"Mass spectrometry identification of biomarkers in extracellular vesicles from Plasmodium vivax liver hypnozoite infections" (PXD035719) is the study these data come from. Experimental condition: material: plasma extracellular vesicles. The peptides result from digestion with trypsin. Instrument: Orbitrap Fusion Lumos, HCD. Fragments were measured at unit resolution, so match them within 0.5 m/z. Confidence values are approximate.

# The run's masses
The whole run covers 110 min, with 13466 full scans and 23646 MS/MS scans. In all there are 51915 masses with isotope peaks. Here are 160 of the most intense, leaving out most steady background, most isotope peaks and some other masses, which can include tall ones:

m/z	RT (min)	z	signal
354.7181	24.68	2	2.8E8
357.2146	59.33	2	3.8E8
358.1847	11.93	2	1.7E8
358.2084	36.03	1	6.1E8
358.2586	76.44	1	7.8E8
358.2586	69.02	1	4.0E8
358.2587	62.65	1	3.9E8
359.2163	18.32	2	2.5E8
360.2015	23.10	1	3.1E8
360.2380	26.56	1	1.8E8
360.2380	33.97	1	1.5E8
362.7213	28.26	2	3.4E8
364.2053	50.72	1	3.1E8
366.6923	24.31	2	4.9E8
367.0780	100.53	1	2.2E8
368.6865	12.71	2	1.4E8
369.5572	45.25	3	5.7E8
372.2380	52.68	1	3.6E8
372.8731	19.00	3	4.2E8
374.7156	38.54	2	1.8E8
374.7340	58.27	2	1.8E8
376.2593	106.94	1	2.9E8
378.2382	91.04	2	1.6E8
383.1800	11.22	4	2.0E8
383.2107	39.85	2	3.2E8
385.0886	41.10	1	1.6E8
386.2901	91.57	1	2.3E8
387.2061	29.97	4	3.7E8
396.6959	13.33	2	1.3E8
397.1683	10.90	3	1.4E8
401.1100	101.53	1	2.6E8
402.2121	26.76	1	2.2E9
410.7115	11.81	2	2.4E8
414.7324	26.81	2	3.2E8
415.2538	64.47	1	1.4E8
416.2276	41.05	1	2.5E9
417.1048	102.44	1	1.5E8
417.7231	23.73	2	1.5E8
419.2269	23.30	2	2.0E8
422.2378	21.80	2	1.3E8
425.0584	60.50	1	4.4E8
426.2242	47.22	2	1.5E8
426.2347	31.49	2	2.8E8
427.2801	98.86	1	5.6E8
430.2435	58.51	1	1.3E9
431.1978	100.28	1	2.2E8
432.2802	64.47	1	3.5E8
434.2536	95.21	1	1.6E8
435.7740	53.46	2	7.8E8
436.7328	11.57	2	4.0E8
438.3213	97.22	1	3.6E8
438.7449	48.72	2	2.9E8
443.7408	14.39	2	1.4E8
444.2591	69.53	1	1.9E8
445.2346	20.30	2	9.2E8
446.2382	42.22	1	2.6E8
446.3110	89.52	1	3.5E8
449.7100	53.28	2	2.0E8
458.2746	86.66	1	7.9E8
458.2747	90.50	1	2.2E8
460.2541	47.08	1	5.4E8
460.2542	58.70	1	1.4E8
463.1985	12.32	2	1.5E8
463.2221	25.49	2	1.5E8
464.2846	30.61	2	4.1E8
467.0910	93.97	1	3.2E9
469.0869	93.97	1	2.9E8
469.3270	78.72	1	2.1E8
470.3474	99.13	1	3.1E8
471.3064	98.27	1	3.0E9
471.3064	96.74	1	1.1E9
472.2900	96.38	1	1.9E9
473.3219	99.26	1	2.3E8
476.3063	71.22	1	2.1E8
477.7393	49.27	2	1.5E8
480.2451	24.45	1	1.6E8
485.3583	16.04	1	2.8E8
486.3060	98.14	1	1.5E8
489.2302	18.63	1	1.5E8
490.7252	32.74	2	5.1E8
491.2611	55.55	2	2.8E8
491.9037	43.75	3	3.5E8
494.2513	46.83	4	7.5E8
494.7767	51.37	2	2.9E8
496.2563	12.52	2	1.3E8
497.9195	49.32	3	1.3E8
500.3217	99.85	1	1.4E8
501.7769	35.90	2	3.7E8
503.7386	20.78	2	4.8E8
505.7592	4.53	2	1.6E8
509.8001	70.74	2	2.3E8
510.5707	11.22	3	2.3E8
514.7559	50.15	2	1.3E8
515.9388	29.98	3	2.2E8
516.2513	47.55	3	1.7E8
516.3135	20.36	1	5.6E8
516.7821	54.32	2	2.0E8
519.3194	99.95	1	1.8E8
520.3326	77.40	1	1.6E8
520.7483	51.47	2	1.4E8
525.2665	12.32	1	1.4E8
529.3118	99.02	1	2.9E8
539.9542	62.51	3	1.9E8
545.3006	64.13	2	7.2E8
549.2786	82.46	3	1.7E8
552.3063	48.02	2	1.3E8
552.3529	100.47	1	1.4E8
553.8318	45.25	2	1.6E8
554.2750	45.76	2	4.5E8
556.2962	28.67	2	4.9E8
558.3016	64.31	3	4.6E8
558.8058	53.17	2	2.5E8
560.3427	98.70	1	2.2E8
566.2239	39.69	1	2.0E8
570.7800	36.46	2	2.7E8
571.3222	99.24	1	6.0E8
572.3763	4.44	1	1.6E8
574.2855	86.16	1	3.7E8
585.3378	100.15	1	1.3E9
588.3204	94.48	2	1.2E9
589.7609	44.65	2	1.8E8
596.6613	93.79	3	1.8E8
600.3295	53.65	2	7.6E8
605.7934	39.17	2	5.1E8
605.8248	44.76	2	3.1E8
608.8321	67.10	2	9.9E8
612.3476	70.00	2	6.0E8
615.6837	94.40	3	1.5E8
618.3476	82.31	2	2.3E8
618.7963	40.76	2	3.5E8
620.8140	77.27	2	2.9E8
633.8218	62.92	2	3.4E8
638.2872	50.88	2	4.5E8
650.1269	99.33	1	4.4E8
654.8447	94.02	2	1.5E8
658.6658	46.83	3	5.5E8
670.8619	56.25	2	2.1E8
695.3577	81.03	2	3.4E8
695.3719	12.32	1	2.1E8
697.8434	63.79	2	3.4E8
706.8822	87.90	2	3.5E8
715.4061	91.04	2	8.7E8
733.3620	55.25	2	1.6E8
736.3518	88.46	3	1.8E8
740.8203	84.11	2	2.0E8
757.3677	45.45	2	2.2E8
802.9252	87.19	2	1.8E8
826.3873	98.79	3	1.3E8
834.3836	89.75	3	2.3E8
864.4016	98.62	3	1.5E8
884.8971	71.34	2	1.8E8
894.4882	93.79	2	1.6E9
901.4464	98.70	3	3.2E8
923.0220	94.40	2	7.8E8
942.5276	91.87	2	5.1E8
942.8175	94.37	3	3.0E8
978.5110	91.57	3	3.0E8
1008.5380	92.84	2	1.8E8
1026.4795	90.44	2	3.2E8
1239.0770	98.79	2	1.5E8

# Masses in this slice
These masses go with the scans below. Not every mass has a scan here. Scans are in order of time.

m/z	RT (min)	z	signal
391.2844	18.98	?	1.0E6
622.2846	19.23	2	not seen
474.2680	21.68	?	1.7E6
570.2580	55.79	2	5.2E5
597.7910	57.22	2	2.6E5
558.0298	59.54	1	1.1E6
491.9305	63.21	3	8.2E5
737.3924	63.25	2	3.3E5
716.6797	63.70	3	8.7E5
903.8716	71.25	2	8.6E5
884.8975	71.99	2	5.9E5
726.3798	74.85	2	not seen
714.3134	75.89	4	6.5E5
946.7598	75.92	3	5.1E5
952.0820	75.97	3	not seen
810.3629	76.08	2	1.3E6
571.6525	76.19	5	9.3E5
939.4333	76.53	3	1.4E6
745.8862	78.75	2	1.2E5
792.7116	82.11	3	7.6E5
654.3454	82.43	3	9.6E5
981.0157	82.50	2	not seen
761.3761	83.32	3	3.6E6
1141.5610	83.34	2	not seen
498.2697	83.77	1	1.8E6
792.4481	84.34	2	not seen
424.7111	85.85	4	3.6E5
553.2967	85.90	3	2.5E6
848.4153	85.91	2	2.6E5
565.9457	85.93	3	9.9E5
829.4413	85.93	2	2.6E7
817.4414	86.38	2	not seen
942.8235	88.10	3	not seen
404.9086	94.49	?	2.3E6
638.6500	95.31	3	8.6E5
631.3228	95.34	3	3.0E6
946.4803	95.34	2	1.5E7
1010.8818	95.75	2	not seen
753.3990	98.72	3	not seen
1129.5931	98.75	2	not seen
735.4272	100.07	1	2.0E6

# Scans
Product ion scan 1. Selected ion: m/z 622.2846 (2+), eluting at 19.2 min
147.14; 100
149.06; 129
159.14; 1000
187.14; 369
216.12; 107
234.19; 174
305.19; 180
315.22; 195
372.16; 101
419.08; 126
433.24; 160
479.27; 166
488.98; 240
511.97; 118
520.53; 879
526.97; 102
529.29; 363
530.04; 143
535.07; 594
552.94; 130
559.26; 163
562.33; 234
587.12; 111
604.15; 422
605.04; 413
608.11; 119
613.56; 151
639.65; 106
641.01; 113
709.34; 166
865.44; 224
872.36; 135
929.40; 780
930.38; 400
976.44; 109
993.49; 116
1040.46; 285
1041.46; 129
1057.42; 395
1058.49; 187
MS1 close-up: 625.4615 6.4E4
Fragment matches: y1+ +K at 147.14; y2+ +S at 234.19; y3+ +A at 305.19; y4+ +Q at 433.24; y5+ +E at 562.33; y6+ +M[Oxidation] at 709.34; y7+ +Y at 872.36; y8+ +G at 929.40; y9+ +Q at 1057.42; y9++ at 529.29; b2+ +SV at 187.14; b3+ +Q at 315.22; b4+ +G at 372.16; y2-H2O+ at 216.12; y9-NH3+ at 1040.46; b9-NH3+ at 993.49; a2+ at 159.14; precursor-H2O++ at 613.56; y8+ M+1 at 930.38; y9-NH3+ M+1 at 1041.46; y9+ M+1 at 1058.49
Putative peptide: SVQGYM[Oxidation]EQASK, 99%

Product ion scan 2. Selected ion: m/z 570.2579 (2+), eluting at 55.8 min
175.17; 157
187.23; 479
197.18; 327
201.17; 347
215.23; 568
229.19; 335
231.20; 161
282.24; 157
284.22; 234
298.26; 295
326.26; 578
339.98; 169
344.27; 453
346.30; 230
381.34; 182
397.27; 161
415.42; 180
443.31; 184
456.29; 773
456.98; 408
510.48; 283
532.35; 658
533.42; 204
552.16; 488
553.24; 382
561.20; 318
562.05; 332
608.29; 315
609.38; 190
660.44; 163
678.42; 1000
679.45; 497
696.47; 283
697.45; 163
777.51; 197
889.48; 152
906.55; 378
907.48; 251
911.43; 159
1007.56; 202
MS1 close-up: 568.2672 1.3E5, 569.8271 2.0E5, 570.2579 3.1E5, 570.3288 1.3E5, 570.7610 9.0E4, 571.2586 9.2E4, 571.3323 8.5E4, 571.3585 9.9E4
Fragment matches: y1+ +R at 175.17; y3+ +NG at 346.30; y4+ +W at 532.35; y7+ +LE[Cation:Na]D at 911.43; y7++ at 456.29; b2+ +VE at 229.19; b5+ +LE[Cation:Na]D at 608.29; a2+ at 201.17; precursor-H2O++ at 561.20; y4+ M+1 at 533.42
Putative peptide: VELEDWNGR + a sodium ion in place of a proton (+21.982 Da) (site open), 90%

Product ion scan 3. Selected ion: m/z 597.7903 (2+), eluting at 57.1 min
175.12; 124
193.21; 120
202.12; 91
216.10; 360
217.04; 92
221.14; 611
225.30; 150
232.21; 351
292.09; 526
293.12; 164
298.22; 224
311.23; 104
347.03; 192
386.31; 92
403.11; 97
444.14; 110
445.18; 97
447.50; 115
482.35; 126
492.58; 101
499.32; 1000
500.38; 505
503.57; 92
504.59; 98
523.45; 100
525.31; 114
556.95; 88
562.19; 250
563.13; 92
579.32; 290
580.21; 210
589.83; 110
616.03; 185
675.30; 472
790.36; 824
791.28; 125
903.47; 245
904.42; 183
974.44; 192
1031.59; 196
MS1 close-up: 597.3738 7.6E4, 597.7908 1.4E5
Fragment matches: y1+ +R at 175.12; y2+ +G at 232.21; y3+ +N[Deamidated] at 347.03; y5+ +TN at 562.19; y6+ +L at 675.30; y7+ +D at 790.36; y8+ +L at 903.47; y9+ +A at 974.44; y10+ +G at 1031.59; b2+ +YG at 221.14; b3+ +A at 292.09; y4-NH3+ at 444.14; a2+ at 193.21; y5+ M+1 at 563.13; y7+ M+1 at 791.28; y8+ M+1 at 904.42
Putative peptide: YGALDLTNN[Deamidated]GR, 98%

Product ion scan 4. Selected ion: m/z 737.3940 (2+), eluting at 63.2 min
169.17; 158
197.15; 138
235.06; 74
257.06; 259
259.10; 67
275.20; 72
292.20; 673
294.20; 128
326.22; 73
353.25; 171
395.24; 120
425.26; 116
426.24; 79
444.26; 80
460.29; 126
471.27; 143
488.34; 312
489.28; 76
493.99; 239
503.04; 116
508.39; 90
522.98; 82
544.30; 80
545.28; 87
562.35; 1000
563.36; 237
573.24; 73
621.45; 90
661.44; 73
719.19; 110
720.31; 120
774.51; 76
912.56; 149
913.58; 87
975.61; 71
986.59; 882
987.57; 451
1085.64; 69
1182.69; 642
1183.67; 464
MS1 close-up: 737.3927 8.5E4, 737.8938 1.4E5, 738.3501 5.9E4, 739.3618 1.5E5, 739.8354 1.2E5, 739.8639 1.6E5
Fragment matches: y2+ +FK at 294.20; y5+ +PGN at 562.35; y6+ +V at 661.44; y7+ +L at 774.51; y9+ +PD at 986.59; y9++ at 493.99; y10+ +V at 1085.64; y11+ +P at 1182.69; b2+ +M[Dioxidation]K at 292.20; b4+ +PV at 488.34; b8+ at 912.56; y5-H2O+ at 544.30; y5-NH3+ at 545.28; b2-NH3+ at 275.20; b4-NH3+ at 471.27; a4+ at 460.29; b4+ M+1 at 489.28; y5+ M+1 at 563.36; b8+ M+1 at 913.58; y9+ M+1 at 987.57; y11+ M+1 at 1183.67
Putative peptide: M[Dioxidation]KPVPDLVPGNFK, 85%

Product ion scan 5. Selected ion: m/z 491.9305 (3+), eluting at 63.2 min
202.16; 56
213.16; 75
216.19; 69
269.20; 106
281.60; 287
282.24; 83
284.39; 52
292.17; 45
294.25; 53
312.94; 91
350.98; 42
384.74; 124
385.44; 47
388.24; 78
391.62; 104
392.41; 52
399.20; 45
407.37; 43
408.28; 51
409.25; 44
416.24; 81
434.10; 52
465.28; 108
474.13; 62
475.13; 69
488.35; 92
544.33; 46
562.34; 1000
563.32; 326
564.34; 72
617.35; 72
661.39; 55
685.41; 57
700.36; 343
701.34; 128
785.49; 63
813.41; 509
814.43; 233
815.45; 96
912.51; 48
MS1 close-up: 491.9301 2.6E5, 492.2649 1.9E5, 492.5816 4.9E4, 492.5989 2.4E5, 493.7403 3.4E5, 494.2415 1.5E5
The same neutral mass as scan 4, in a different charge state and at about the same time. Shared peaks include scan 4's b2+, b4+, b8+, y2+, y5+ and y6+.
Fragment matches: y2+ +FK at 294.25; y3+ +N at 408.28; y4+ +G at 465.28; y5+ +P at 562.34; y5++ at 281.60; y6+ +V at 661.39; b2+ +M[Dioxidation]K at 292.17; b4+ +PV at 488.35; b6+ +PD at 700.36; b7+ +L at 813.41; b7++ at 407.37; b8+ +V at 912.51; y5-H2O+ at 544.33; y5+ M+1 at 563.32; b6+ M+1 at 701.34; b7+ M+1 at 814.43
Putative peptide: M[Dioxidation]KPVPDLVPGNFK, 90%

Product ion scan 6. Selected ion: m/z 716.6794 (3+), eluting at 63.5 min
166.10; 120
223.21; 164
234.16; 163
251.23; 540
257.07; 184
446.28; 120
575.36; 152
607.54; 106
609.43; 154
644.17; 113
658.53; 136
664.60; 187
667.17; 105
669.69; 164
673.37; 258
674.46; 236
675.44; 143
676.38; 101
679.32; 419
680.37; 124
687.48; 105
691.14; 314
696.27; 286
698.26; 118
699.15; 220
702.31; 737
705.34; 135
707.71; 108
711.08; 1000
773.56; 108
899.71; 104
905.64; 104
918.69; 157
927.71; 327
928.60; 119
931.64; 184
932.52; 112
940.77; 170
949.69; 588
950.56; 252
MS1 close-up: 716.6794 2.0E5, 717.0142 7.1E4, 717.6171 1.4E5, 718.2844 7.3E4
Fragment matches: y4+ at 446.28; y5+ +E at 575.36; y7+ +VV at 773.56; y9+ +GT at 931.64; y17++ at 949.69; b2+ +LH at 251.23; b10++ at 609.43; a2+ at 223.21; y18+++ or b12-H2O++ at 679.32; precursor-H2O+++ at 711.08; y9+ M+1 at 932.52
Putative peptide: LHTEAQIQEEGTVVELTGR and a calcium ion in place of two protons (+37.947 Da), position not fixed by the fragments, 40%

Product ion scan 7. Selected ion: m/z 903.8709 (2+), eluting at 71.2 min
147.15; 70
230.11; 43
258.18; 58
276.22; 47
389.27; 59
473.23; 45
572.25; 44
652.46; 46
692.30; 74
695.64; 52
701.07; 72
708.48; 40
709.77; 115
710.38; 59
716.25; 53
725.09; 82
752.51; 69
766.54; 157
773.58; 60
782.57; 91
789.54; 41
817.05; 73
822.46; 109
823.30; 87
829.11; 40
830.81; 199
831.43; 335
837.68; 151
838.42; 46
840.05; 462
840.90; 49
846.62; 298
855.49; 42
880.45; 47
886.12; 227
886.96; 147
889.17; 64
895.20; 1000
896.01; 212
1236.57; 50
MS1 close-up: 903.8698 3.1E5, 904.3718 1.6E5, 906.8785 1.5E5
Fragment matches: y1+ +K at 147.15; y2+ +E at 276.22; y3+ +L at 389.27; y6+ +SSE at 692.30; y7+ +Y at 855.49; y12++ at 725.09; y13++ +E at 789.54; y14++ +N at 846.62; b2+ +DN at 230.11; b4+ +EN at 473.23; b5+ +V at 572.25; y2-H2O+ at 258.18; y7-NH3+ at 838.42; precursor-H2O++ at 895.20
Putative peptide: DNENVVNEYSSELEK + a calcium ion in place of two protons (+37.947 Da) (site open), 90%

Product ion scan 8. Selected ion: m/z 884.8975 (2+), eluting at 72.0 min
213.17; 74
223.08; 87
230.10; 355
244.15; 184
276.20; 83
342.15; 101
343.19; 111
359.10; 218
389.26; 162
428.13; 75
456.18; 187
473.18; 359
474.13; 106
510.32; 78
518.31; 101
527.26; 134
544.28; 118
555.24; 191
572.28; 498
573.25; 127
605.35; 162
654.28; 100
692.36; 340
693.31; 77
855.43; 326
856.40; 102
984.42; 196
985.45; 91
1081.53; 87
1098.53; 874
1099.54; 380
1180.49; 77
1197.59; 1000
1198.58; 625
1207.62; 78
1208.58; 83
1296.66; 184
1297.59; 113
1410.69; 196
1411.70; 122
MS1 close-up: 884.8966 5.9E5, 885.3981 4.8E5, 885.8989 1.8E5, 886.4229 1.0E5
Relative to scan 7, this peptide measures about 37.95 Da lighter. Recurring here: that scan's b2+, b4+, b5+, y2+, y3+, y6+ and y7+.
Fragment matches: y2+ +EK at 276.20; y3+ +L at 389.26; y4+ +E at 518.31; y5+ +S at 605.35; y6+ +S at 692.36; y7+ +Y at 855.43; y7++ at 428.13; y8+ +E at 984.42; y9+ +N at 1098.53; y10+ +V at 1197.59; y11+ +V at 1296.66; y12+ +N at 1410.69; b2+ +DN at 230.10; b3+ +E at 359.10; b4+ +N at 473.18; b5+ +V at 572.28; y9-NH3+ at 1081.53; y10-NH3+ at 1180.49; b2-NH3+ at 213.17; b3-NH3+ at 342.15; b4-NH3+ at 456.18; b5-NH3+ at 555.24; b6-NH3+ at 654.28; a5+ at 544.28; b4+ M+1 at 474.13; b5+ M+1 at 573.25; y6+ M+1 at 693.31; y7+ M+1 at 856.40; y8+ M+1 at 985.45; y9+ M+1 at 1099.54; y10+ M+1 at 1198.58; y11+ M+1 at 1297.59; y12+ M+1 at 1411.70
Putative peptide: DNENVVNEYSSELEK, 99%

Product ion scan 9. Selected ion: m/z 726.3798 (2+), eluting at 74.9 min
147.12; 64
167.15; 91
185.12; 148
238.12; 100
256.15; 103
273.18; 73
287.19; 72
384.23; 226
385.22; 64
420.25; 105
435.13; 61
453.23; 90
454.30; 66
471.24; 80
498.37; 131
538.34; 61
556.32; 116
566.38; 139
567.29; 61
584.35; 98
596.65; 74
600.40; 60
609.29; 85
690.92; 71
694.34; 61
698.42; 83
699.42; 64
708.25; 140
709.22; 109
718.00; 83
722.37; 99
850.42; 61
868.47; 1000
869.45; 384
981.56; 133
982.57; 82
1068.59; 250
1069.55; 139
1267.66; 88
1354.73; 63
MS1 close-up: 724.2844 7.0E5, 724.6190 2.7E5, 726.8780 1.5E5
Fragment matches: y1+ +K at 147.12; y4+ +THL at 498.37; y8+ at 868.47; y9+ +L at 981.56; y10+ +S at 1068.59; y12+ +AQ at 1267.66; y13+ +S at 1354.73; b2+ +PS at 185.12; b3+ +A at 256.15; b4+ +Q at 384.23; b5+ +S at 471.24; b6+ +L at 584.35; y8-H2O+ at 850.42; b2-H2O+ at 167.15; b3-H2O+ at 238.12; b5-H2O+ at 453.23; b6-H2O+ at 566.38; a6+ at 556.32; b4+ M+1 at 385.22; y8+ M+1 at 869.45; y9+ M+1 at 982.57; y10+ M+1 at 1069.55
Putative peptide: PSAQSLPASDTHLK, 99%

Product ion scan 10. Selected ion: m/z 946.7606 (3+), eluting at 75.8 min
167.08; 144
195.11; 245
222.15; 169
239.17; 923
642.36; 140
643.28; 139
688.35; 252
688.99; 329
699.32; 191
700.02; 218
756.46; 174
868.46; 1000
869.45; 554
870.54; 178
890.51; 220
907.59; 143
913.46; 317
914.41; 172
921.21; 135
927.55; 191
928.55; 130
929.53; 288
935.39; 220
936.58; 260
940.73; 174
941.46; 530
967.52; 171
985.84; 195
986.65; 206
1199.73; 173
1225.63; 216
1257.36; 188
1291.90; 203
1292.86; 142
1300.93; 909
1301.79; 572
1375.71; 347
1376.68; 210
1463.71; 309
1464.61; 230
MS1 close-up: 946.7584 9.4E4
Fragment matches: y6+ at 642.36; y8+ +PE at 868.46; y9+ +V at 967.52; y13+ at 1375.71; y13++ at 688.35; y17++ at 935.39; y22++ at 1199.73; y23++ +D at 1257.36; y24++ +S at 1300.93; y25+++ +H at 913.46; b2+ +TH at 239.17; b7+ at 756.46; b13+ at 1463.71; b17++ at 936.58; b2-NH3+ at 222.15; b17-H2O++ at 927.55; b18++ or y18++ at 985.84; precursor-H2O+++ at 940.73; y13+ M+1 at 1376.68; b13+ M+1 at 1464.61
Putative peptide: THSDSDILTNIEDPSSHVPEFSSSSK plus a sodium ion in place of a proton (+21.982 Da), site not determined, 40%

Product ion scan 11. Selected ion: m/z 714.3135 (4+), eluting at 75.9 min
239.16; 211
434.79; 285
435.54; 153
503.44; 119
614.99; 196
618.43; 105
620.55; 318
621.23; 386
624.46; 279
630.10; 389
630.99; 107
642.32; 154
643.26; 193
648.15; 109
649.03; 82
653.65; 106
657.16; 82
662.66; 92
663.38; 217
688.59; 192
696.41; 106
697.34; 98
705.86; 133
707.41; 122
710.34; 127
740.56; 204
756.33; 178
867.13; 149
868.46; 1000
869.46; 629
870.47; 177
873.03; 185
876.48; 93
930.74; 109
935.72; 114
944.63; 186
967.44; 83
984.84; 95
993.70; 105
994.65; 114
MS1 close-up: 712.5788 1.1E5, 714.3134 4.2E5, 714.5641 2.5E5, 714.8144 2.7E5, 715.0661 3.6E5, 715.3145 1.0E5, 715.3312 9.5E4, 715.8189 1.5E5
Fragment matches: y6+ at 642.32; y8+ +PE at 868.46; y8++ at 434.79; y9+ +V at 967.44; y13++ at 688.59; y18++ at 993.70; y24+++ at 873.03; b2+ +TH at 239.16; b6+ at 643.26; b7+ +I at 756.33; b13++ at 740.56; b17++ at 944.63; b17+++ at 630.10
Putative peptide: THSDSDILTNIEDPSSHVPEFSSSSK + a calcium ion in place of two protons (+37.947 Da) (site open), 40%

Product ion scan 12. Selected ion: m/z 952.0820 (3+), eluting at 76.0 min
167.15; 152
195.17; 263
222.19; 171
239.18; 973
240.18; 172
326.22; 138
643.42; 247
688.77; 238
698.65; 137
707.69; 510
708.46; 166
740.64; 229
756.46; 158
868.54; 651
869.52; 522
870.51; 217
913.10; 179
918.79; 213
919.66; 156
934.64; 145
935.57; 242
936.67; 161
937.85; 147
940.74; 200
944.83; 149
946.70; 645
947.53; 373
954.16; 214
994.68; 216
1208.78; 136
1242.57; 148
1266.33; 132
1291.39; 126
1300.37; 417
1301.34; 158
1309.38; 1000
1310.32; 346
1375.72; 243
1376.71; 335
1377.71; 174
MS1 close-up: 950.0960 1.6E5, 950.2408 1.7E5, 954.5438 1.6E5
Fragment matches: y8+ at 868.54; y13+ at 1375.72; y13++ at 688.77; y25+++ at 918.79; b2+ +TH at 239.18; b3+ +S at 326.22; b6+ +DSD at 643.42; b7+ +I at 756.46; b13++ at 740.64; b17++ at 944.83; b2-NH3+ at 222.19; b17-H2O++ at 935.57
Putative peptide: THSDSDILTNIEDPSSHVPEFSSSSK plus a calcium ion in place of two protons (+37.947 Da), site not determined, 40%

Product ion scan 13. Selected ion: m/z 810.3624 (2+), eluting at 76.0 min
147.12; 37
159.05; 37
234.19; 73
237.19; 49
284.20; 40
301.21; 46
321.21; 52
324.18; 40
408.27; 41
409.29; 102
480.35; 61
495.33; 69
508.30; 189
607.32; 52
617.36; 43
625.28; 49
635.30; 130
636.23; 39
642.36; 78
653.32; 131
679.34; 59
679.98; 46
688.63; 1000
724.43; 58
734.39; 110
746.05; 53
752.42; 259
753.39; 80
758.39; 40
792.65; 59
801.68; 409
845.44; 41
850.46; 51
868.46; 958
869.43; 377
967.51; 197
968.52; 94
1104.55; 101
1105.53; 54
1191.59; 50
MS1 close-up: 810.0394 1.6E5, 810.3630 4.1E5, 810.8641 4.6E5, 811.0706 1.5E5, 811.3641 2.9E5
Fragment matches: y1+ +K at 147.12; y2+ +S at 234.19; y3+ +S at 321.21; y4+ +S at 408.27; y5+ +S at 495.33; y6+ +F at 642.36; y8+ +PE at 868.46; y9+ +V at 967.51; y10+ +H at 1104.55; y11+ +S at 1191.59; y13++ +PS at 688.63; y14++ +D at 746.05; b6+ at 653.32; b7+ +V at 752.42; y8-H2O+ at 850.46; y13-H2O++ at 679.34; b3-H2O+ at 324.18; b6-H2O+ at 635.30; b7-H2O+ at 734.39; a7+ at 724.43; precursor-H2O++ at 801.68; y8+ M+1 at 869.43; y9+ M+1 at 968.52; y10+ M+1 at 1105.53
Putative peptide: EDPSSHVPEFSSSSK, 99%

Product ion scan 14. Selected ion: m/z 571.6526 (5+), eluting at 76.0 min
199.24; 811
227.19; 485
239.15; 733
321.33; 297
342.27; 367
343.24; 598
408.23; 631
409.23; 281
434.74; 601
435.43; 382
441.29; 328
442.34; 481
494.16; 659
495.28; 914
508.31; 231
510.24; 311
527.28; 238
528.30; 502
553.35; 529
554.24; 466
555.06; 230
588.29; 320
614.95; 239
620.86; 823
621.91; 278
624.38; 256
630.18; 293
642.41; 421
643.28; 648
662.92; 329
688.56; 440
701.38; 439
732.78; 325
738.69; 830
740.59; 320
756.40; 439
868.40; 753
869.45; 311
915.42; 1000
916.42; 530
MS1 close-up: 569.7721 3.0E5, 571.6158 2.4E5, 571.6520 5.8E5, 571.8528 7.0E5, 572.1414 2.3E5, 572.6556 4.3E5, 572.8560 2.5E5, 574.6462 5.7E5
Against scan 13, this peptide measures about 1234.52 Da heavier. The peaks in common include scan 13's y3+, y4+, y5+, y6+, y8+ and y13++.
Fragment matches: y3+ +SSK at 321.33; y4+ +S at 408.23; y5+ +S at 495.28; y6+ +F at 642.41; y8+ +PE at 868.40; y13++ at 688.56; b2+ +TH at 239.15; b4+ +SD at 441.29; b5+ +S at 528.30; b6+ +D at 643.28; b7+ +I at 756.40; b8++ +L at 435.43; b13++ at 740.59; b17+++ at 630.18; y6-H2O+ at 624.38; b5-H2O+ at 510.24; y18+++ or b18+++ at 662.92
Putative peptide: THSDSDILTNIEDPSSHVPEFSSSSK, carrying a calcium ion in place of two protons (+37.947 Da) at an undetermined site, 90%

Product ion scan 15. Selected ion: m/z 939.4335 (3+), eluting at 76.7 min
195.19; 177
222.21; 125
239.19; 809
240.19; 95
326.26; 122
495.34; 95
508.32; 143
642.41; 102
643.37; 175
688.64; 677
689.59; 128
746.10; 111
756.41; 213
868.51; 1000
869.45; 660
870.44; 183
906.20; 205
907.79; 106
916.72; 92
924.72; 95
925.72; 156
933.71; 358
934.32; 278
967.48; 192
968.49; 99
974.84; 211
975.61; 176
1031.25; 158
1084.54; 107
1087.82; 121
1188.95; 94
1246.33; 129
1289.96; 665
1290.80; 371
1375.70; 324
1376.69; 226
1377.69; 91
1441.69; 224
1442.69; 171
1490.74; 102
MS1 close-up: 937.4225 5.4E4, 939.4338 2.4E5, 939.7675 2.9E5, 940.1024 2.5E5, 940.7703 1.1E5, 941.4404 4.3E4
Against scan 14, this peptide measures about 37.95 Da lighter. The peaks in common include that scan's b2+, b6+, b7+, y5+, y6+, y8+ and y13++.
Fragment matches: y5+ at 495.34; y6+ +F at 642.41; y8+ +PE at 868.51; y9+ +V at 967.48; y13+ at 1375.70; y13++ at 688.64; y14+ +D at 1490.74; y14++ at 746.10; y19++ at 1031.25; y20++ +I at 1087.82; y22++ +SD at 1188.95; y23++ +D at 1246.33; y24++ +S at 1289.96; y25+++ +H at 906.20; b2+ +TH at 239.19; b3+ +S at 326.26; b6+ +DSD at 643.37; b7+ +I at 756.41; b10+ +LTN at 1084.54; b13+ +IED at 1441.69; b17++ at 925.72; b17-H2O++ at 916.72; y18++ or b18++ at 974.84; precursor-H2O+++ at 933.71; y9+ M+1 at 968.49; y13+ M+1 at 1376.69; b13+ M+1 at 1442.69
Putative peptide: THSDSDILTNIEDPSSHVPEFSSSSK, 99%

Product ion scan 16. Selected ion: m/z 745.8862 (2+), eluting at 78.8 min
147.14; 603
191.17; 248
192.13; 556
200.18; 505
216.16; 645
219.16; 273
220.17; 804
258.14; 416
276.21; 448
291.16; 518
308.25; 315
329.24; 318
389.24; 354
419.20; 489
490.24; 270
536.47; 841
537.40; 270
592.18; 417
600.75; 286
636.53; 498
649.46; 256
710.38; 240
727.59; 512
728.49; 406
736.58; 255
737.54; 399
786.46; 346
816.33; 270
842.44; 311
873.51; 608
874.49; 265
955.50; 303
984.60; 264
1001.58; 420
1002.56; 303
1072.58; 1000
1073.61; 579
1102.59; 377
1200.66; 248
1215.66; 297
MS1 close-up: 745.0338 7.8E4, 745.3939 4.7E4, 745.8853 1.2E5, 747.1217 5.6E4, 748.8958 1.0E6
Fragment matches: none
Putative peptide: no peptide assigned

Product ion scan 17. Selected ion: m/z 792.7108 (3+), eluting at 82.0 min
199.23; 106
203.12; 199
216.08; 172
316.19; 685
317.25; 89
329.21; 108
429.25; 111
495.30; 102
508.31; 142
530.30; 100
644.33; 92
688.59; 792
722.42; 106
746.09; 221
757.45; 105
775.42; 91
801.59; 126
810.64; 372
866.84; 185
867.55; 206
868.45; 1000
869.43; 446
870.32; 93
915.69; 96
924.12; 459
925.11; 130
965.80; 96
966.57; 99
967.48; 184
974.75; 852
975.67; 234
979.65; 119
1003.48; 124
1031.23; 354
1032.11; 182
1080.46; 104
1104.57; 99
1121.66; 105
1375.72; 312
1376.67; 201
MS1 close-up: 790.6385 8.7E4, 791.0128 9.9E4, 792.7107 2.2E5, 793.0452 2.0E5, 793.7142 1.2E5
Compared with scan 15, this peptide measures about 440.17 Da lighter. Recurring here: that scan's y5+, y8+, y9+, y13+, y13++ and y19++. Moved by the same mass: scan 15's b6+ to 203.12 (b2+ here), b7+ to 316.19 (b3+ here), b10+ to 644.33 (b6+ here).
Fragment matches: y5+ at 495.30; y8+ +PEF at 868.45; y9+ +V at 967.48; y10+ +H at 1104.57; y13+ +PSS at 1375.72; y13++ at 688.59; y15++ +ED at 810.64; y16++ +I at 866.84; y17++ +N at 924.12; y18++ +T at 974.75; y19++ +L at 1031.23; b2+ +SD at 203.12; b3+ +I at 316.19; b4+ +L at 429.25; b5+ +T at 530.30; b6+ +N at 644.33; b7+ +I at 757.45; y2-H2O+ at 216.08; y15-H2O++ at 801.59; b10-H2O+ at 1080.46; y14++ or b14-H2O++ at 746.09; y8+ M+1 at 869.43; y13+ M+1 at 1376.67
Putative peptide: SDILTNIEDPSSHVPEFSSSSK, 99%

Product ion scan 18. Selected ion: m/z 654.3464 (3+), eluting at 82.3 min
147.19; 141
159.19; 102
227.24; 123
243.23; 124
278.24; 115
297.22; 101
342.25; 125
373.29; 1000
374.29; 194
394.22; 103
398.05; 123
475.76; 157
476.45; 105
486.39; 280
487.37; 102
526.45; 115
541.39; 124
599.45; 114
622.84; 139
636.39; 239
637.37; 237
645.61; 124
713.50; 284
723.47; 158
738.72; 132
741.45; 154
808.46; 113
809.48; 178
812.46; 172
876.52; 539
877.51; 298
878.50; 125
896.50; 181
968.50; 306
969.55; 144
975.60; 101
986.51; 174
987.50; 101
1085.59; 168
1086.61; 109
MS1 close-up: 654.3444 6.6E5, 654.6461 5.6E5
Fragment matches: y1+ +K at 147.19; y3+ +PE at 373.29; y4+ +L at 486.39; y5+ +L at 599.45; y6+ +N at 713.50; y7+ +Y at 876.52; y8+ +V at 975.60; b5+ at 541.39; b7+ +LS at 741.45; b8+ +A at 812.46; b10+ +SS at 986.51; b11+ +V at 1085.59; b14++ +YNL at 738.72; y12-H2O++ at 645.61; b4-H2O+ at 394.22; b6-H2O+ at 636.39; b7-H2O+ at 723.47; b10-H2O+ at 968.50; y3+ M+1 at 374.29; y4+ M+1 at 487.37; y7+ M+1 at 877.51; b10-H2O+ M+1 at 969.55; b10+ M+1 at 987.50; b11+ M+1 at 1086.61
Putative peptide: KPDAELSASSVYNLLPEK, 99%

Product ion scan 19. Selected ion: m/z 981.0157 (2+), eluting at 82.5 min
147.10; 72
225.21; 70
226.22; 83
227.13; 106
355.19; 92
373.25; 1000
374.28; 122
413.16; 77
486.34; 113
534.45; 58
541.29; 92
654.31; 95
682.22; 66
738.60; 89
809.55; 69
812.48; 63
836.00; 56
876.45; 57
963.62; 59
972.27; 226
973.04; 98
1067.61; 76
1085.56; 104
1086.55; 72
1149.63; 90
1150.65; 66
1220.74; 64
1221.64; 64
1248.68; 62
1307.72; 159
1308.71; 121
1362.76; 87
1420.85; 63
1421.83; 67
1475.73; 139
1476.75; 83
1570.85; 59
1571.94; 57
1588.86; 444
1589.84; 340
Same neutral mass as scan 18, in a different charge state and at about the same time. The peaks in common include that scan's b5+, b8+, b11+, b14++, y1+, y3+, y4+ and y7+.
Fragment matches: y1+ +K at 147.10; y3+ +PE at 373.25; y4+ +L at 486.34; y7+ +YNL at 876.45; y10+ +SSV at 1149.63; y12+ +SA at 1307.72; y13+ +L at 1420.85; b2+ +KP at 226.22; b5+ +DAE at 541.29; b6+ +L at 654.31; b8+ +SA at 812.48; b11+ +SSV at 1085.56; b12+ +Y at 1248.68; b13+ +N at 1362.76; b14+ +L at 1475.73; b14++ at 738.60; b15+ +L at 1588.86; y3-H2O+ at 355.19; b11-H2O+ at 1067.61; b15-H2O+ at 1570.85; precursor-H2O++ at 972.27; y3+ M+1 at 374.28; b11+ M+1 at 1086.55; y10+ M+1 at 1150.65; y12+ M+1 at 1308.71; y13+ M+1 at 1421.83; b14+ M+1 at 1476.75; b15+ M+1 at 1589.84
Putative peptide: KPDAELSASSVYNLLPEK, 99%

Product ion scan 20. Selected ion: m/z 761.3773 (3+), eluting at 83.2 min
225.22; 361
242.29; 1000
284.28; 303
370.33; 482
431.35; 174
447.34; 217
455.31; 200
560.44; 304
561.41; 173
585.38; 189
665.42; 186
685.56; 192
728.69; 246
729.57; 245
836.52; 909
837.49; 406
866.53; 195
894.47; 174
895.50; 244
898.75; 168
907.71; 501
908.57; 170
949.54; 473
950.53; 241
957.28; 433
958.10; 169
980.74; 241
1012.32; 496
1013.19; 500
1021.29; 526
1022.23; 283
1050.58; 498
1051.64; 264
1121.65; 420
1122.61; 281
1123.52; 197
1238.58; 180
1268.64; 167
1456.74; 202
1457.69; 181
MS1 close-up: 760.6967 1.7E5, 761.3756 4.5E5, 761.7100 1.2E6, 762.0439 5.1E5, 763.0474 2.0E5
Fragment matches: y2+ +HK at 284.28; y3+ +F at 431.35; y5+ +SF at 665.42; y7+ +GN at 836.52; y8+ +L at 949.54; y9+ +T at 1050.58; y10+ +A at 1121.65; y11+ +M[Oxidation] at 1268.64; y12++ +T at 685.56; y13+ +S at 1456.74; y13++ at 728.69; y16++ +EDL at 907.71; y17++ +V at 957.28; y18++ +Q at 1021.29; b2+ +LQ at 242.29; b3+ +Q at 370.33; y4-H2O+ at 560.44; b2-NH3+ at 225.22; b8-H2O+ at 895.50; y7+ M+1 at 837.49; y8+ M+1 at 950.53; y9+ M+1 at 1051.64; y10+ M+1 at 1122.61; y13+ M+1 at 1457.69
Putative peptide: LQQVEDLSTM[Oxidation]ATLGNSFFHK, 99%

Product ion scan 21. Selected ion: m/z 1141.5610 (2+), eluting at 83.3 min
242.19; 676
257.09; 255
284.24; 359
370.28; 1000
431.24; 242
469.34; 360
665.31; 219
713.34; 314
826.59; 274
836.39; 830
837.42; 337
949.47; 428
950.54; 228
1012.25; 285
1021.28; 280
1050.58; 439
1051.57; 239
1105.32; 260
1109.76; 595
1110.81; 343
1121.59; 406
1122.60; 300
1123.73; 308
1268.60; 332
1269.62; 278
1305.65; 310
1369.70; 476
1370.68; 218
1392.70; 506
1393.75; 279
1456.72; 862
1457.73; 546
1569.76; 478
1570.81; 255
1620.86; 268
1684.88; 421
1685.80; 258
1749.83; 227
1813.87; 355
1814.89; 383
The same neutral mass as scan 20, in a different charge state and at about the same time. Recurring here: scan 20's y5+, y7+, y8+, y9+, y10+, y11+, y13+ and y18++.
Fragment matches: y2+ +HK at 284.24; y3+ +F at 431.24; y5+ +SF at 665.31; y7+ +GN at 836.39; y8+ +L at 949.47; y9+ +T at 1050.58; y10+ +A at 1121.59; y11+ +M[Oxidation] at 1268.60; y12+ +T at 1369.70; y13+ +S at 1456.72; y14+ +L at 1569.76; y15+ +D at 1684.88; y16+ +E at 1813.87; y18++ +QV at 1021.28; b2+ +LQ at 242.19; b3+ +Q at 370.28; b4+ +V at 469.34; b6+ +ED at 713.34; b7+ +L at 826.59; y18-H2O++ at 1012.25; y7+ M+1 at 837.42; y8+ M+1 at 950.54; y9+ M+1 at 1051.57; y10+ M+1 at 1122.60; y11+ M+1 at 1269.62; y12+ M+1 at 1370.68; y13+ M+1 at 1457.73; y14+ M+1 at 1570.81; y15+ M+1 at 1685.80; y16+ M+1 at 1814.89
Putative peptide: LQQVEDLSTM[Oxidation]ATLGNSFFHK, 99%

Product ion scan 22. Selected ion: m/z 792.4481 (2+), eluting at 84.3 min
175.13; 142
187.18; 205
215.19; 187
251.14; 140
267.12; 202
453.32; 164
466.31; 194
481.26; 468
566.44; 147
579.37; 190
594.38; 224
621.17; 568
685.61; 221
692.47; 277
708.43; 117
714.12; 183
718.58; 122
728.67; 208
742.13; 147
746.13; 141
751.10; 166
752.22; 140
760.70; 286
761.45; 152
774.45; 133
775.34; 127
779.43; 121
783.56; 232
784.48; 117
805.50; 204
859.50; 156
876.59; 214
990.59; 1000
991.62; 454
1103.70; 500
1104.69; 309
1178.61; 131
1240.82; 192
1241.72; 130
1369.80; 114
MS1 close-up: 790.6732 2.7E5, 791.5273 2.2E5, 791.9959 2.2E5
Fragment matches: y1+ +R at 175.13; y4+ +GAY at 466.31; y5+ +L at 579.37; y6+ +L at 692.47; y7+ +I at 805.50; y8+ +A at 876.59; y9+ +N at 990.59; y10+ +I at 1103.70; y11+ +H at 1240.82; y11++ at 621.17; y12+ +E at 1369.80; y12++ at 685.61; y13++ +L at 742.13; b2+ +TL at 215.19; b4+ +EH at 481.26; b5+ +I at 594.38; b6+ +N at 708.43; b7+ +A at 779.43; y8-NH3+ at 859.50; b7-H2O+ at 761.45; a2+ at 187.18; a4+ at 453.32; a5+ at 566.44; precursor-H2O++ at 783.56; y9+ M+1 at 991.62; y10+ M+1 at 1104.69; y11+ M+1 at 1241.72
Putative peptide: TLEHINAILLGAYR, 99%

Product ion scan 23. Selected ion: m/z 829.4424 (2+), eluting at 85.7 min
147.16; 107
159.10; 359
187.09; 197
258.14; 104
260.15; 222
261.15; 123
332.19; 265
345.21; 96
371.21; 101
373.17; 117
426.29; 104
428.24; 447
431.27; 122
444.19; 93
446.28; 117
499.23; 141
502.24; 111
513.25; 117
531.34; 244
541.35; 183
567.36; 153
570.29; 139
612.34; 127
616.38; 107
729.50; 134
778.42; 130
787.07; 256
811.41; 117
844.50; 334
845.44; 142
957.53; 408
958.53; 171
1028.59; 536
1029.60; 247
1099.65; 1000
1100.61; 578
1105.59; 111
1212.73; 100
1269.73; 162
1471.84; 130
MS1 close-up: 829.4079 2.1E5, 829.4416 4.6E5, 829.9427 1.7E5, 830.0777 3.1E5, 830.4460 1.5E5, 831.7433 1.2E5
Fragment matches: y1+ +K at 147.16; y2+ +N at 261.15; y3+ +A at 332.19; y4+ +V at 431.27; y5+ +A at 502.24; y6+ +N at 616.38; y7+ +L at 729.50; y8+ +D at 844.50; y9+ +L at 957.53; y10+ +A at 1028.59; y11+ +A at 1099.65; y12+ +I at 1212.73; y13+ +G at 1269.73; y15+ +SD at 1471.84; b2+ +SV at 187.09; b5+ +SDG at 446.28; b4-H2O+ at 371.21; b5-H2O+ at 428.24; b7-H2O+ at 612.34; a2+ at 159.10; a6+ at 531.34; b6-H2O+ or y11-H2O++ at 541.35; y8+ M+1 at 845.44; y9+ M+1 at 958.53; y10+ M+1 at 1029.60; y11+ M+1 at 1100.61
Putative peptide: SVSDGIAALDLNAVANK, 99%

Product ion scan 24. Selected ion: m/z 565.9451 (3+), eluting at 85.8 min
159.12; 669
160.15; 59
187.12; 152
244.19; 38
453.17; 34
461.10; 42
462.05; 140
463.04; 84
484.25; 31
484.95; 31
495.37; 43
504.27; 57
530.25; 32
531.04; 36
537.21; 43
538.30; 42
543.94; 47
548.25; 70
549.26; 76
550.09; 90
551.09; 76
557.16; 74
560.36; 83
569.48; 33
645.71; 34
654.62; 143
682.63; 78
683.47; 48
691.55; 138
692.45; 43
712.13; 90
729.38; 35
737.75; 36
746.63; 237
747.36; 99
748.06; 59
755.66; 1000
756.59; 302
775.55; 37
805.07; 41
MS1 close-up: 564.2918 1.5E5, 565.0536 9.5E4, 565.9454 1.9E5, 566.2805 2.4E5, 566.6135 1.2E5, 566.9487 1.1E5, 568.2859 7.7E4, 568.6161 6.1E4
Fragment matches: y7+ at 729.38; y11++ at 569.48; y13++ +GI at 654.62; y14++ +D at 712.13; y15++ +S at 755.66; y16++ +V at 805.07; b2+ +SV at 187.12; b16++ at 775.55; y2-NH3+ at 244.19; y15-H2O++ at 746.63; a2+ at 159.12
Putative peptide: SVSDGIAALDLNAVANK plus a calcium ion in place of two protons (+37.947 Da), site not determined, 40%

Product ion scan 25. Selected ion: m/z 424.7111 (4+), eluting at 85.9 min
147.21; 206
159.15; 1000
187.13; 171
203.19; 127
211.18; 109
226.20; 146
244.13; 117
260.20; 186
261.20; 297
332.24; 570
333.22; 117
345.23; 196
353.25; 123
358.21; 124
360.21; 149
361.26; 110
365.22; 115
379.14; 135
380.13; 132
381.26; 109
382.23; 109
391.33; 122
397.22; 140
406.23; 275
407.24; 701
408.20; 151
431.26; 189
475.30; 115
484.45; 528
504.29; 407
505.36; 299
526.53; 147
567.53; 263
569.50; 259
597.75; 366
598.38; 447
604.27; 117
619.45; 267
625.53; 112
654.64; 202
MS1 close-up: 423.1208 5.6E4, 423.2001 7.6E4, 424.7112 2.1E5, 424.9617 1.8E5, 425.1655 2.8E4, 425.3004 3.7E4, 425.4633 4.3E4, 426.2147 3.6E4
Against scan 23, this peptide measures about 37.95 Da heavier. The peaks in common include scan 23's b2+, y1+, y2+, y3+ and y4+.
Fragment matches: y1+ +K at 147.21; y2+ +N at 261.20; y3+ +A at 332.24; y4+ +V at 431.26; y7++ +LNA at 365.22; y11++ at 569.50; y13++ +GI at 654.64; b2+ +SV at 187.13; b10++ at 484.45; b12++ +LN at 597.75; y2-NH3+ at 244.13; a2+ at 159.15
Putative peptide: SVSDGIAALDLNAVANK with a calcium ion in place of two protons (+37.947 Da) (unlocalised), 90%

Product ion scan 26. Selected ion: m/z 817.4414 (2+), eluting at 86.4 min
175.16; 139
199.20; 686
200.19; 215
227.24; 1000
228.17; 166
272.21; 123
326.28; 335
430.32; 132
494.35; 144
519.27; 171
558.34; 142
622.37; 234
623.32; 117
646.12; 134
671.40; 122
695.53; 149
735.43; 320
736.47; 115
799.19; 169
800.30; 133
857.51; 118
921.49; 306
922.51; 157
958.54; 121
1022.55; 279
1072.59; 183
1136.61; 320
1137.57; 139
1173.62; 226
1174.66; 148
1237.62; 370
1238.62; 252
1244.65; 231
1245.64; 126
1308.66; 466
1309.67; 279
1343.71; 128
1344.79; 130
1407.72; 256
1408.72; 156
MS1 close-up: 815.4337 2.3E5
Fragment matches: y1+ +R at 175.16; y4+ +M[Oxidation]AT at 494.35; y5+ +Q at 622.37; y6+ +L at 735.43; y7+ +W at 921.49; y8+ +T at 1022.55; y9+ +N at 1136.61; y10+ +T at 1237.62; y11+ +A at 1308.66; y12+ +V at 1407.72; b2+ +LI at 227.24; b3+ +V at 326.28; a2+ at 199.20; b7-H2O+ or y12-H2O++ at 695.53; y5+ M+1 at 623.32; y6+ M+1 at 736.47; y7+ M+1 at 922.51; y9+ M+1 at 1137.57; y10+ M+1 at 1238.62; y11+ M+1 at 1309.67; y12+ M+1 at 1408.72
Putative peptide: LIVATNTWLQM[Oxidation]ATR, 99%

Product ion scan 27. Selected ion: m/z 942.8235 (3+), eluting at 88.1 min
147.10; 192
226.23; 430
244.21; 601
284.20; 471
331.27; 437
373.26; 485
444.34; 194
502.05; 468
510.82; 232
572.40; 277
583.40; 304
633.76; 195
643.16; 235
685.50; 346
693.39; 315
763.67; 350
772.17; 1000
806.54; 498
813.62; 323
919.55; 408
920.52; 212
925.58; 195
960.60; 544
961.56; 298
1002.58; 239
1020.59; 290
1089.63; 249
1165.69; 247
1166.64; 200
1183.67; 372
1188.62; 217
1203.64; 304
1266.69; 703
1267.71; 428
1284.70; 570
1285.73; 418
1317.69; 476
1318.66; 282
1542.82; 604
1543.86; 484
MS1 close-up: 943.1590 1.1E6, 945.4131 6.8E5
Fragment matches: y1+ +K at 147.10; y2+ +P at 244.21; y3+ +S at 331.27; y4+ +L at 444.34; y5+ +Q at 572.40; y6+ +L at 685.50; y7+ +Q at 813.62; y8+ +F at 960.60; y9+ +E at 1089.63; y10+ +N at 1203.64; y11+ +N at 1317.69; y13+ +PQ at 1542.82; y13++ at 772.17; b6+ at 693.39; b7+ +I at 806.54; b8+ +L at 919.55; b9+ +T at 1020.59; b9++ at 510.82; b10+ +Y at 1183.67; b11+ +T at 1284.70; b11++ at 643.16; y2-H2O+ at 226.23; b10-H2O+ at 1165.69; b11-H2O+ at 1266.69; b8+ M+1 at 920.52; y8+ M+1 at 961.56; b10-H2O+ M+1 at 1166.64; b11-H2O+ M+1 at 1267.71; b11+ M+1 at 1285.73; y11+ M+1 at 1318.66; y13+ M+1 at 1543.86
Putative peptide: FTHLGHILTYTPQNNEFQLQLSPK, 99%

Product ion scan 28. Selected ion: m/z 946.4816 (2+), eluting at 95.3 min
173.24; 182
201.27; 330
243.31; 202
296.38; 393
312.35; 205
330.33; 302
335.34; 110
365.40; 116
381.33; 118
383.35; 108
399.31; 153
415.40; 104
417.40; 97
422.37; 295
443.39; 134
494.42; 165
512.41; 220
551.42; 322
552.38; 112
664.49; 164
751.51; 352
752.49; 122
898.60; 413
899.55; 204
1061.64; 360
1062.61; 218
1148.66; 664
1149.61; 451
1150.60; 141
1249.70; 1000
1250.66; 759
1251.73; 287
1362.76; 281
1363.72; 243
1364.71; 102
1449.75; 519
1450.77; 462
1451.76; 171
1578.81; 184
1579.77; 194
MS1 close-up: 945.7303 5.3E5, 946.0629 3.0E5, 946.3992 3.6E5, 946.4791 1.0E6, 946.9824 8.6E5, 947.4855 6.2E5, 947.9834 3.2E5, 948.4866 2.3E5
Fragment matches: y3+ +STK at 335.34; y4+ +S at 422.37; y5+ +E at 551.42; y6+ +I at 664.49; y7+ +S at 751.51; y8+ +F at 898.60; y9+ +Y at 1061.64; y10+ +S at 1148.66; y11+ +T at 1249.70; y12+ +L at 1362.76; y13+ +S at 1449.75; y14+ +E at 1578.81; b2+ +LS at 201.27; b4+ +LE at 443.39; b3-H2O+ at 296.38; b5-H2O+ at 512.41; a2+ at 173.24; a4+ at 415.40; y5+ M+1 at 552.38; y7+ M+1 at 752.49; y8+ M+1 at 899.55; y9+ M+1 at 1062.61; y10+ M+1 at 1149.61; y11+ M+1 at 1250.66; y12+ M+1 at 1363.72; y13+ M+1 at 1450.77; y14+ M+1 at 1579.77
Putative peptide: LSLESLTSYFSIESSTK, 99%

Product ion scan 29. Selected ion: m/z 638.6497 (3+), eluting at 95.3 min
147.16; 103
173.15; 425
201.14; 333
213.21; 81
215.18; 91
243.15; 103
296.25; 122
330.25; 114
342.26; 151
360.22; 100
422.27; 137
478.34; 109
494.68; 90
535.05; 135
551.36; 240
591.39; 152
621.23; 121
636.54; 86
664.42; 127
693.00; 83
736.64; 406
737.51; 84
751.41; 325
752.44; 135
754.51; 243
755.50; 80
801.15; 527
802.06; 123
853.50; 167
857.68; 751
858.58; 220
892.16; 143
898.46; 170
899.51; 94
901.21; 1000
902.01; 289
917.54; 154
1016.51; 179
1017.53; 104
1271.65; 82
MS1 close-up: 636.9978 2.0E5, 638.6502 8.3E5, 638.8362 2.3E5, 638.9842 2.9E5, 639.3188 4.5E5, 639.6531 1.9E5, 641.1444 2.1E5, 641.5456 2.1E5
Fragment matches: none
Putative peptide: no confident match

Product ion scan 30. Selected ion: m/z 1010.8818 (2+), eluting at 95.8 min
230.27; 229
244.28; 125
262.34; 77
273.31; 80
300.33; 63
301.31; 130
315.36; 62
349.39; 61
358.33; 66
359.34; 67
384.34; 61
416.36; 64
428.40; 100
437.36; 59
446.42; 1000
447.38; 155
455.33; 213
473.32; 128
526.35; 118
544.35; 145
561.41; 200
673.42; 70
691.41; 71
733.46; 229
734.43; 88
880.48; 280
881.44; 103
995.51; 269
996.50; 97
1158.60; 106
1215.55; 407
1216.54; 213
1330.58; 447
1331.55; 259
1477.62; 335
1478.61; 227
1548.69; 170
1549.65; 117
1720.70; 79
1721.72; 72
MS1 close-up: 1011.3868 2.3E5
Fragment matches: y2+ +DK at 262.34; y3+ +S at 349.39; y4+ +P at 446.42; y5+ +D at 561.41; y7+ +GD at 733.46; y8+ +F at 880.48; y9+ +D at 995.51; y10+ +Y at 1158.60; y11+ +G at 1215.55; y12+ +D at 1330.58; y13+ +F at 1477.62; y14+ +A at 1548.69; y16+ +GD at 1720.70; b3+ +GGD at 230.27; b4+ +A at 301.31; b5+ +G at 358.33; b6+ +D at 473.32; b7+ +A at 544.35; b8+ +F at 691.41; y2-H2O+ at 244.28; y4-H2O+ at 428.40; b6-H2O+ at 455.33; b7-H2O+ at 526.35; b8-H2O+ at 673.42; a4+ at 273.31; y4+ M+1 at 447.38; y7+ M+1 at 734.43; y8+ M+1 at 881.44; y9+ M+1 at 996.50; y11+ M+1 at 1216.54; y12+ M+1 at 1331.55; y13+ M+1 at 1478.61; y14+ M+1 at 1549.65; y16+ M+1 at 1721.72
Putative peptide: GGDAGDAFDGYDFGDDPSDK, 90%

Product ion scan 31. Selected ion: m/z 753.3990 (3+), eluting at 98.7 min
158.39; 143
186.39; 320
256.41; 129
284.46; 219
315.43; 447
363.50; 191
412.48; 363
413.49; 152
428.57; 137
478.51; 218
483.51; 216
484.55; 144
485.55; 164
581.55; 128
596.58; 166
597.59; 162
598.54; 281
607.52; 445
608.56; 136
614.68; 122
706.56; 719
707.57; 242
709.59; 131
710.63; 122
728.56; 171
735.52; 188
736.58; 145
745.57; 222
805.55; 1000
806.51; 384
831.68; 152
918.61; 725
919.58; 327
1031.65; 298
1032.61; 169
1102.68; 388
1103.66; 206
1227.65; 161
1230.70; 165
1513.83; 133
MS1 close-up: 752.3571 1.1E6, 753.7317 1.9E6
Fragment matches: y3+ +TSR at 363.50; y4+ +D at 478.51; y5+ +E at 607.52; y6+ +V at 706.56; y7+ +V at 805.55; y8+ +I at 918.61; y9+ +L at 1031.65; y10+ +A at 1102.68; y11+ +Q at 1230.70; y13+ +PW at 1513.83; b2+ +NA at 186.39; b3+ +E at 315.43; b4+ +L at 428.57; b5+ +G at 485.55; b6+ +L at 598.54; b7+ +F at 745.57; b11+ at 1227.65; b11++ at 614.68; b6-NH3+ at 581.55; b7-NH3+ at 728.56; y5+ M+1 at 608.56; y6+ M+1 at 707.57; y7+ M+1 at 806.51; y8+ M+1 at 919.58; y9+ M+1 at 1032.61; y10+ M+1 at 1103.66
Putative peptide: NAELGLFPWQALIVVEDTSR, 99%

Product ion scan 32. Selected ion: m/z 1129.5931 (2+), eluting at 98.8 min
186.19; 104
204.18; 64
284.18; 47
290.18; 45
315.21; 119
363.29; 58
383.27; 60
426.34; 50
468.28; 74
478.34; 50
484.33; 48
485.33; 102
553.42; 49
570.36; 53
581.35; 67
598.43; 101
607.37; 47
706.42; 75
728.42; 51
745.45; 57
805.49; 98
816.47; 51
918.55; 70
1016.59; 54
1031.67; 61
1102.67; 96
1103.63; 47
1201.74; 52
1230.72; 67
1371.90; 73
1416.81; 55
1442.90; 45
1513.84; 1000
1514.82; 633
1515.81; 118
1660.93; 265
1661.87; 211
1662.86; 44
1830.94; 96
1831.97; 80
Same neutral mass as scan 31, in a different charge state and at about the same time. Shared peaks include that scan's y5+, y6+, y7+, y8+, y9+, y10+, y11+ and y13+.
Fragment matches: y3+ +TSR at 363.29; y4+ +D at 478.34; y5+ +E at 607.37; y6+ +V at 706.42; y7+ +V at 805.49; y8+ +I at 918.55; y9+ +L at 1031.67; y10+ +A at 1102.67; y11+ +Q at 1230.72; y12+ +W at 1416.81; y13+ +P at 1513.84; y14+ +F at 1660.93; y16+ +GL at 1830.94; b2+ +NA at 186.19; b3+ +E at 315.21; b5+ +LG at 485.33; b6+ +L at 598.43; b7+ +F at 745.45; b5-NH3+ at 468.28; b6-NH3+ at 581.35; b7-NH3+ at 728.42; a6+ at 570.36; y10+ M+1 at 1103.63; y13+ M+1 at 1514.82; y14+ M+1 at 1661.87; y16+ M+1 at 1831.97
Putative peptide: NAELGLFPWQALIVVEDTSR, 99%

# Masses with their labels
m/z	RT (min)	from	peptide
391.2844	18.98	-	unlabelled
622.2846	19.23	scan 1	SVQGYM[Oxidation]EQASK
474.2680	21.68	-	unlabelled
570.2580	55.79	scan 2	VELEDWNGR and a sodium ion in place of a proton (+21.982 Da), position not fixed by the fragments
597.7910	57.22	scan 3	YGALDLTNN[Deamidated]GR
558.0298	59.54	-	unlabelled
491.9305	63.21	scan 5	M[Dioxidation]KPVPDLVPGNFK
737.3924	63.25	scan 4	M[Dioxidation]KPVPDLVPGNFK
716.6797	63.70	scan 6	LHTEAQIQEEGTVVELTGR with a calcium ion in place of two protons (+37.947 Da) (unlocalised) (only a guess)
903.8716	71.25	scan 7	DNENVVNEYSSELEK + a calcium ion in place of two protons (+37.947 Da) (site open)
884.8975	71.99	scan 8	DNENVVNEYSSELEK
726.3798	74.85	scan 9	PSAQSLPASDTHLK
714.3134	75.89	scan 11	THSDSDILTNIEDPSSHVPEFSSSSK and a calcium ion in place of two protons (+37.947 Da), position not fixed by the fragments (only a guess)
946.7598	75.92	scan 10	THSDSDILTNIEDPSSHVPEFSSSSK, carrying a sodium ion in place of a proton (+21.982 Da) at an undetermined site (only a guess)
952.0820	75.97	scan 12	THSDSDILTNIEDPSSHVPEFSSSSK plus a calcium ion in place of two protons (+37.947 Da), site not determined (only a guess)
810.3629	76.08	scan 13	EDPSSHVPEFSSSSK
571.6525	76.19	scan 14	THSDSDILTNIEDPSSHVPEFSSSSK plus a calcium ion in place of two protons (+37.947 Da), site not determined
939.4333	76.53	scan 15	THSDSDILTNIEDPSSHVPEFSSSSK
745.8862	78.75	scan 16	unlabelled
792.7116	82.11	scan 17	SDILTNIEDPSSHVPEFSSSSK
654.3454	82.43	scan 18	KPDAELSASSVYNLLPEK
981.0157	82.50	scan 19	KPDAELSASSVYNLLPEK
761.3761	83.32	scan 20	LQQVEDLSTM[Oxidation]ATLGNSFFHK
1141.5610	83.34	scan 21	LQQVEDLSTM[Oxidation]ATLGNSFFHK
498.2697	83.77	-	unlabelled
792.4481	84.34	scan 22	TLEHINAILLGAYR
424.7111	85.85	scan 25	SVSDGIAALDLNAVANK + a calcium ion in place of two protons (+37.947 Da) (site open)
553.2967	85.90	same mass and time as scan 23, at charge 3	SVSDGIAALDLNAVANK
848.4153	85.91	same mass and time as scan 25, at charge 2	SVSDGIAALDLNAVANK with a calcium ion in place of two protons (+37.947 Da) (unlocalised)
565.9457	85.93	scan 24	SVSDGIAALDLNAVANK + a calcium ion in place of two protons (+37.947 Da) (site open) (only a guess)
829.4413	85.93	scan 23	SVSDGIAALDLNAVANK
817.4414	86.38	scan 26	LIVATNTWLQM[Oxidation]ATR
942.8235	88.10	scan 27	FTHLGHILTYTPQNNEFQLQLSPK
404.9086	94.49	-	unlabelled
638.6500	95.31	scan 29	unlabelled
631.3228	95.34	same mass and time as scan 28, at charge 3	LSLESLTSYFSIESSTK
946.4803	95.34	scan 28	LSLESLTSYFSIESSTK
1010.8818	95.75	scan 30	GGDAGDAFDGYDFGDDPSDK
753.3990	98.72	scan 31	NAELGLFPWQALIVVEDTSR
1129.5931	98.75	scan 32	NAELGLFPWQALIVVEDTSR
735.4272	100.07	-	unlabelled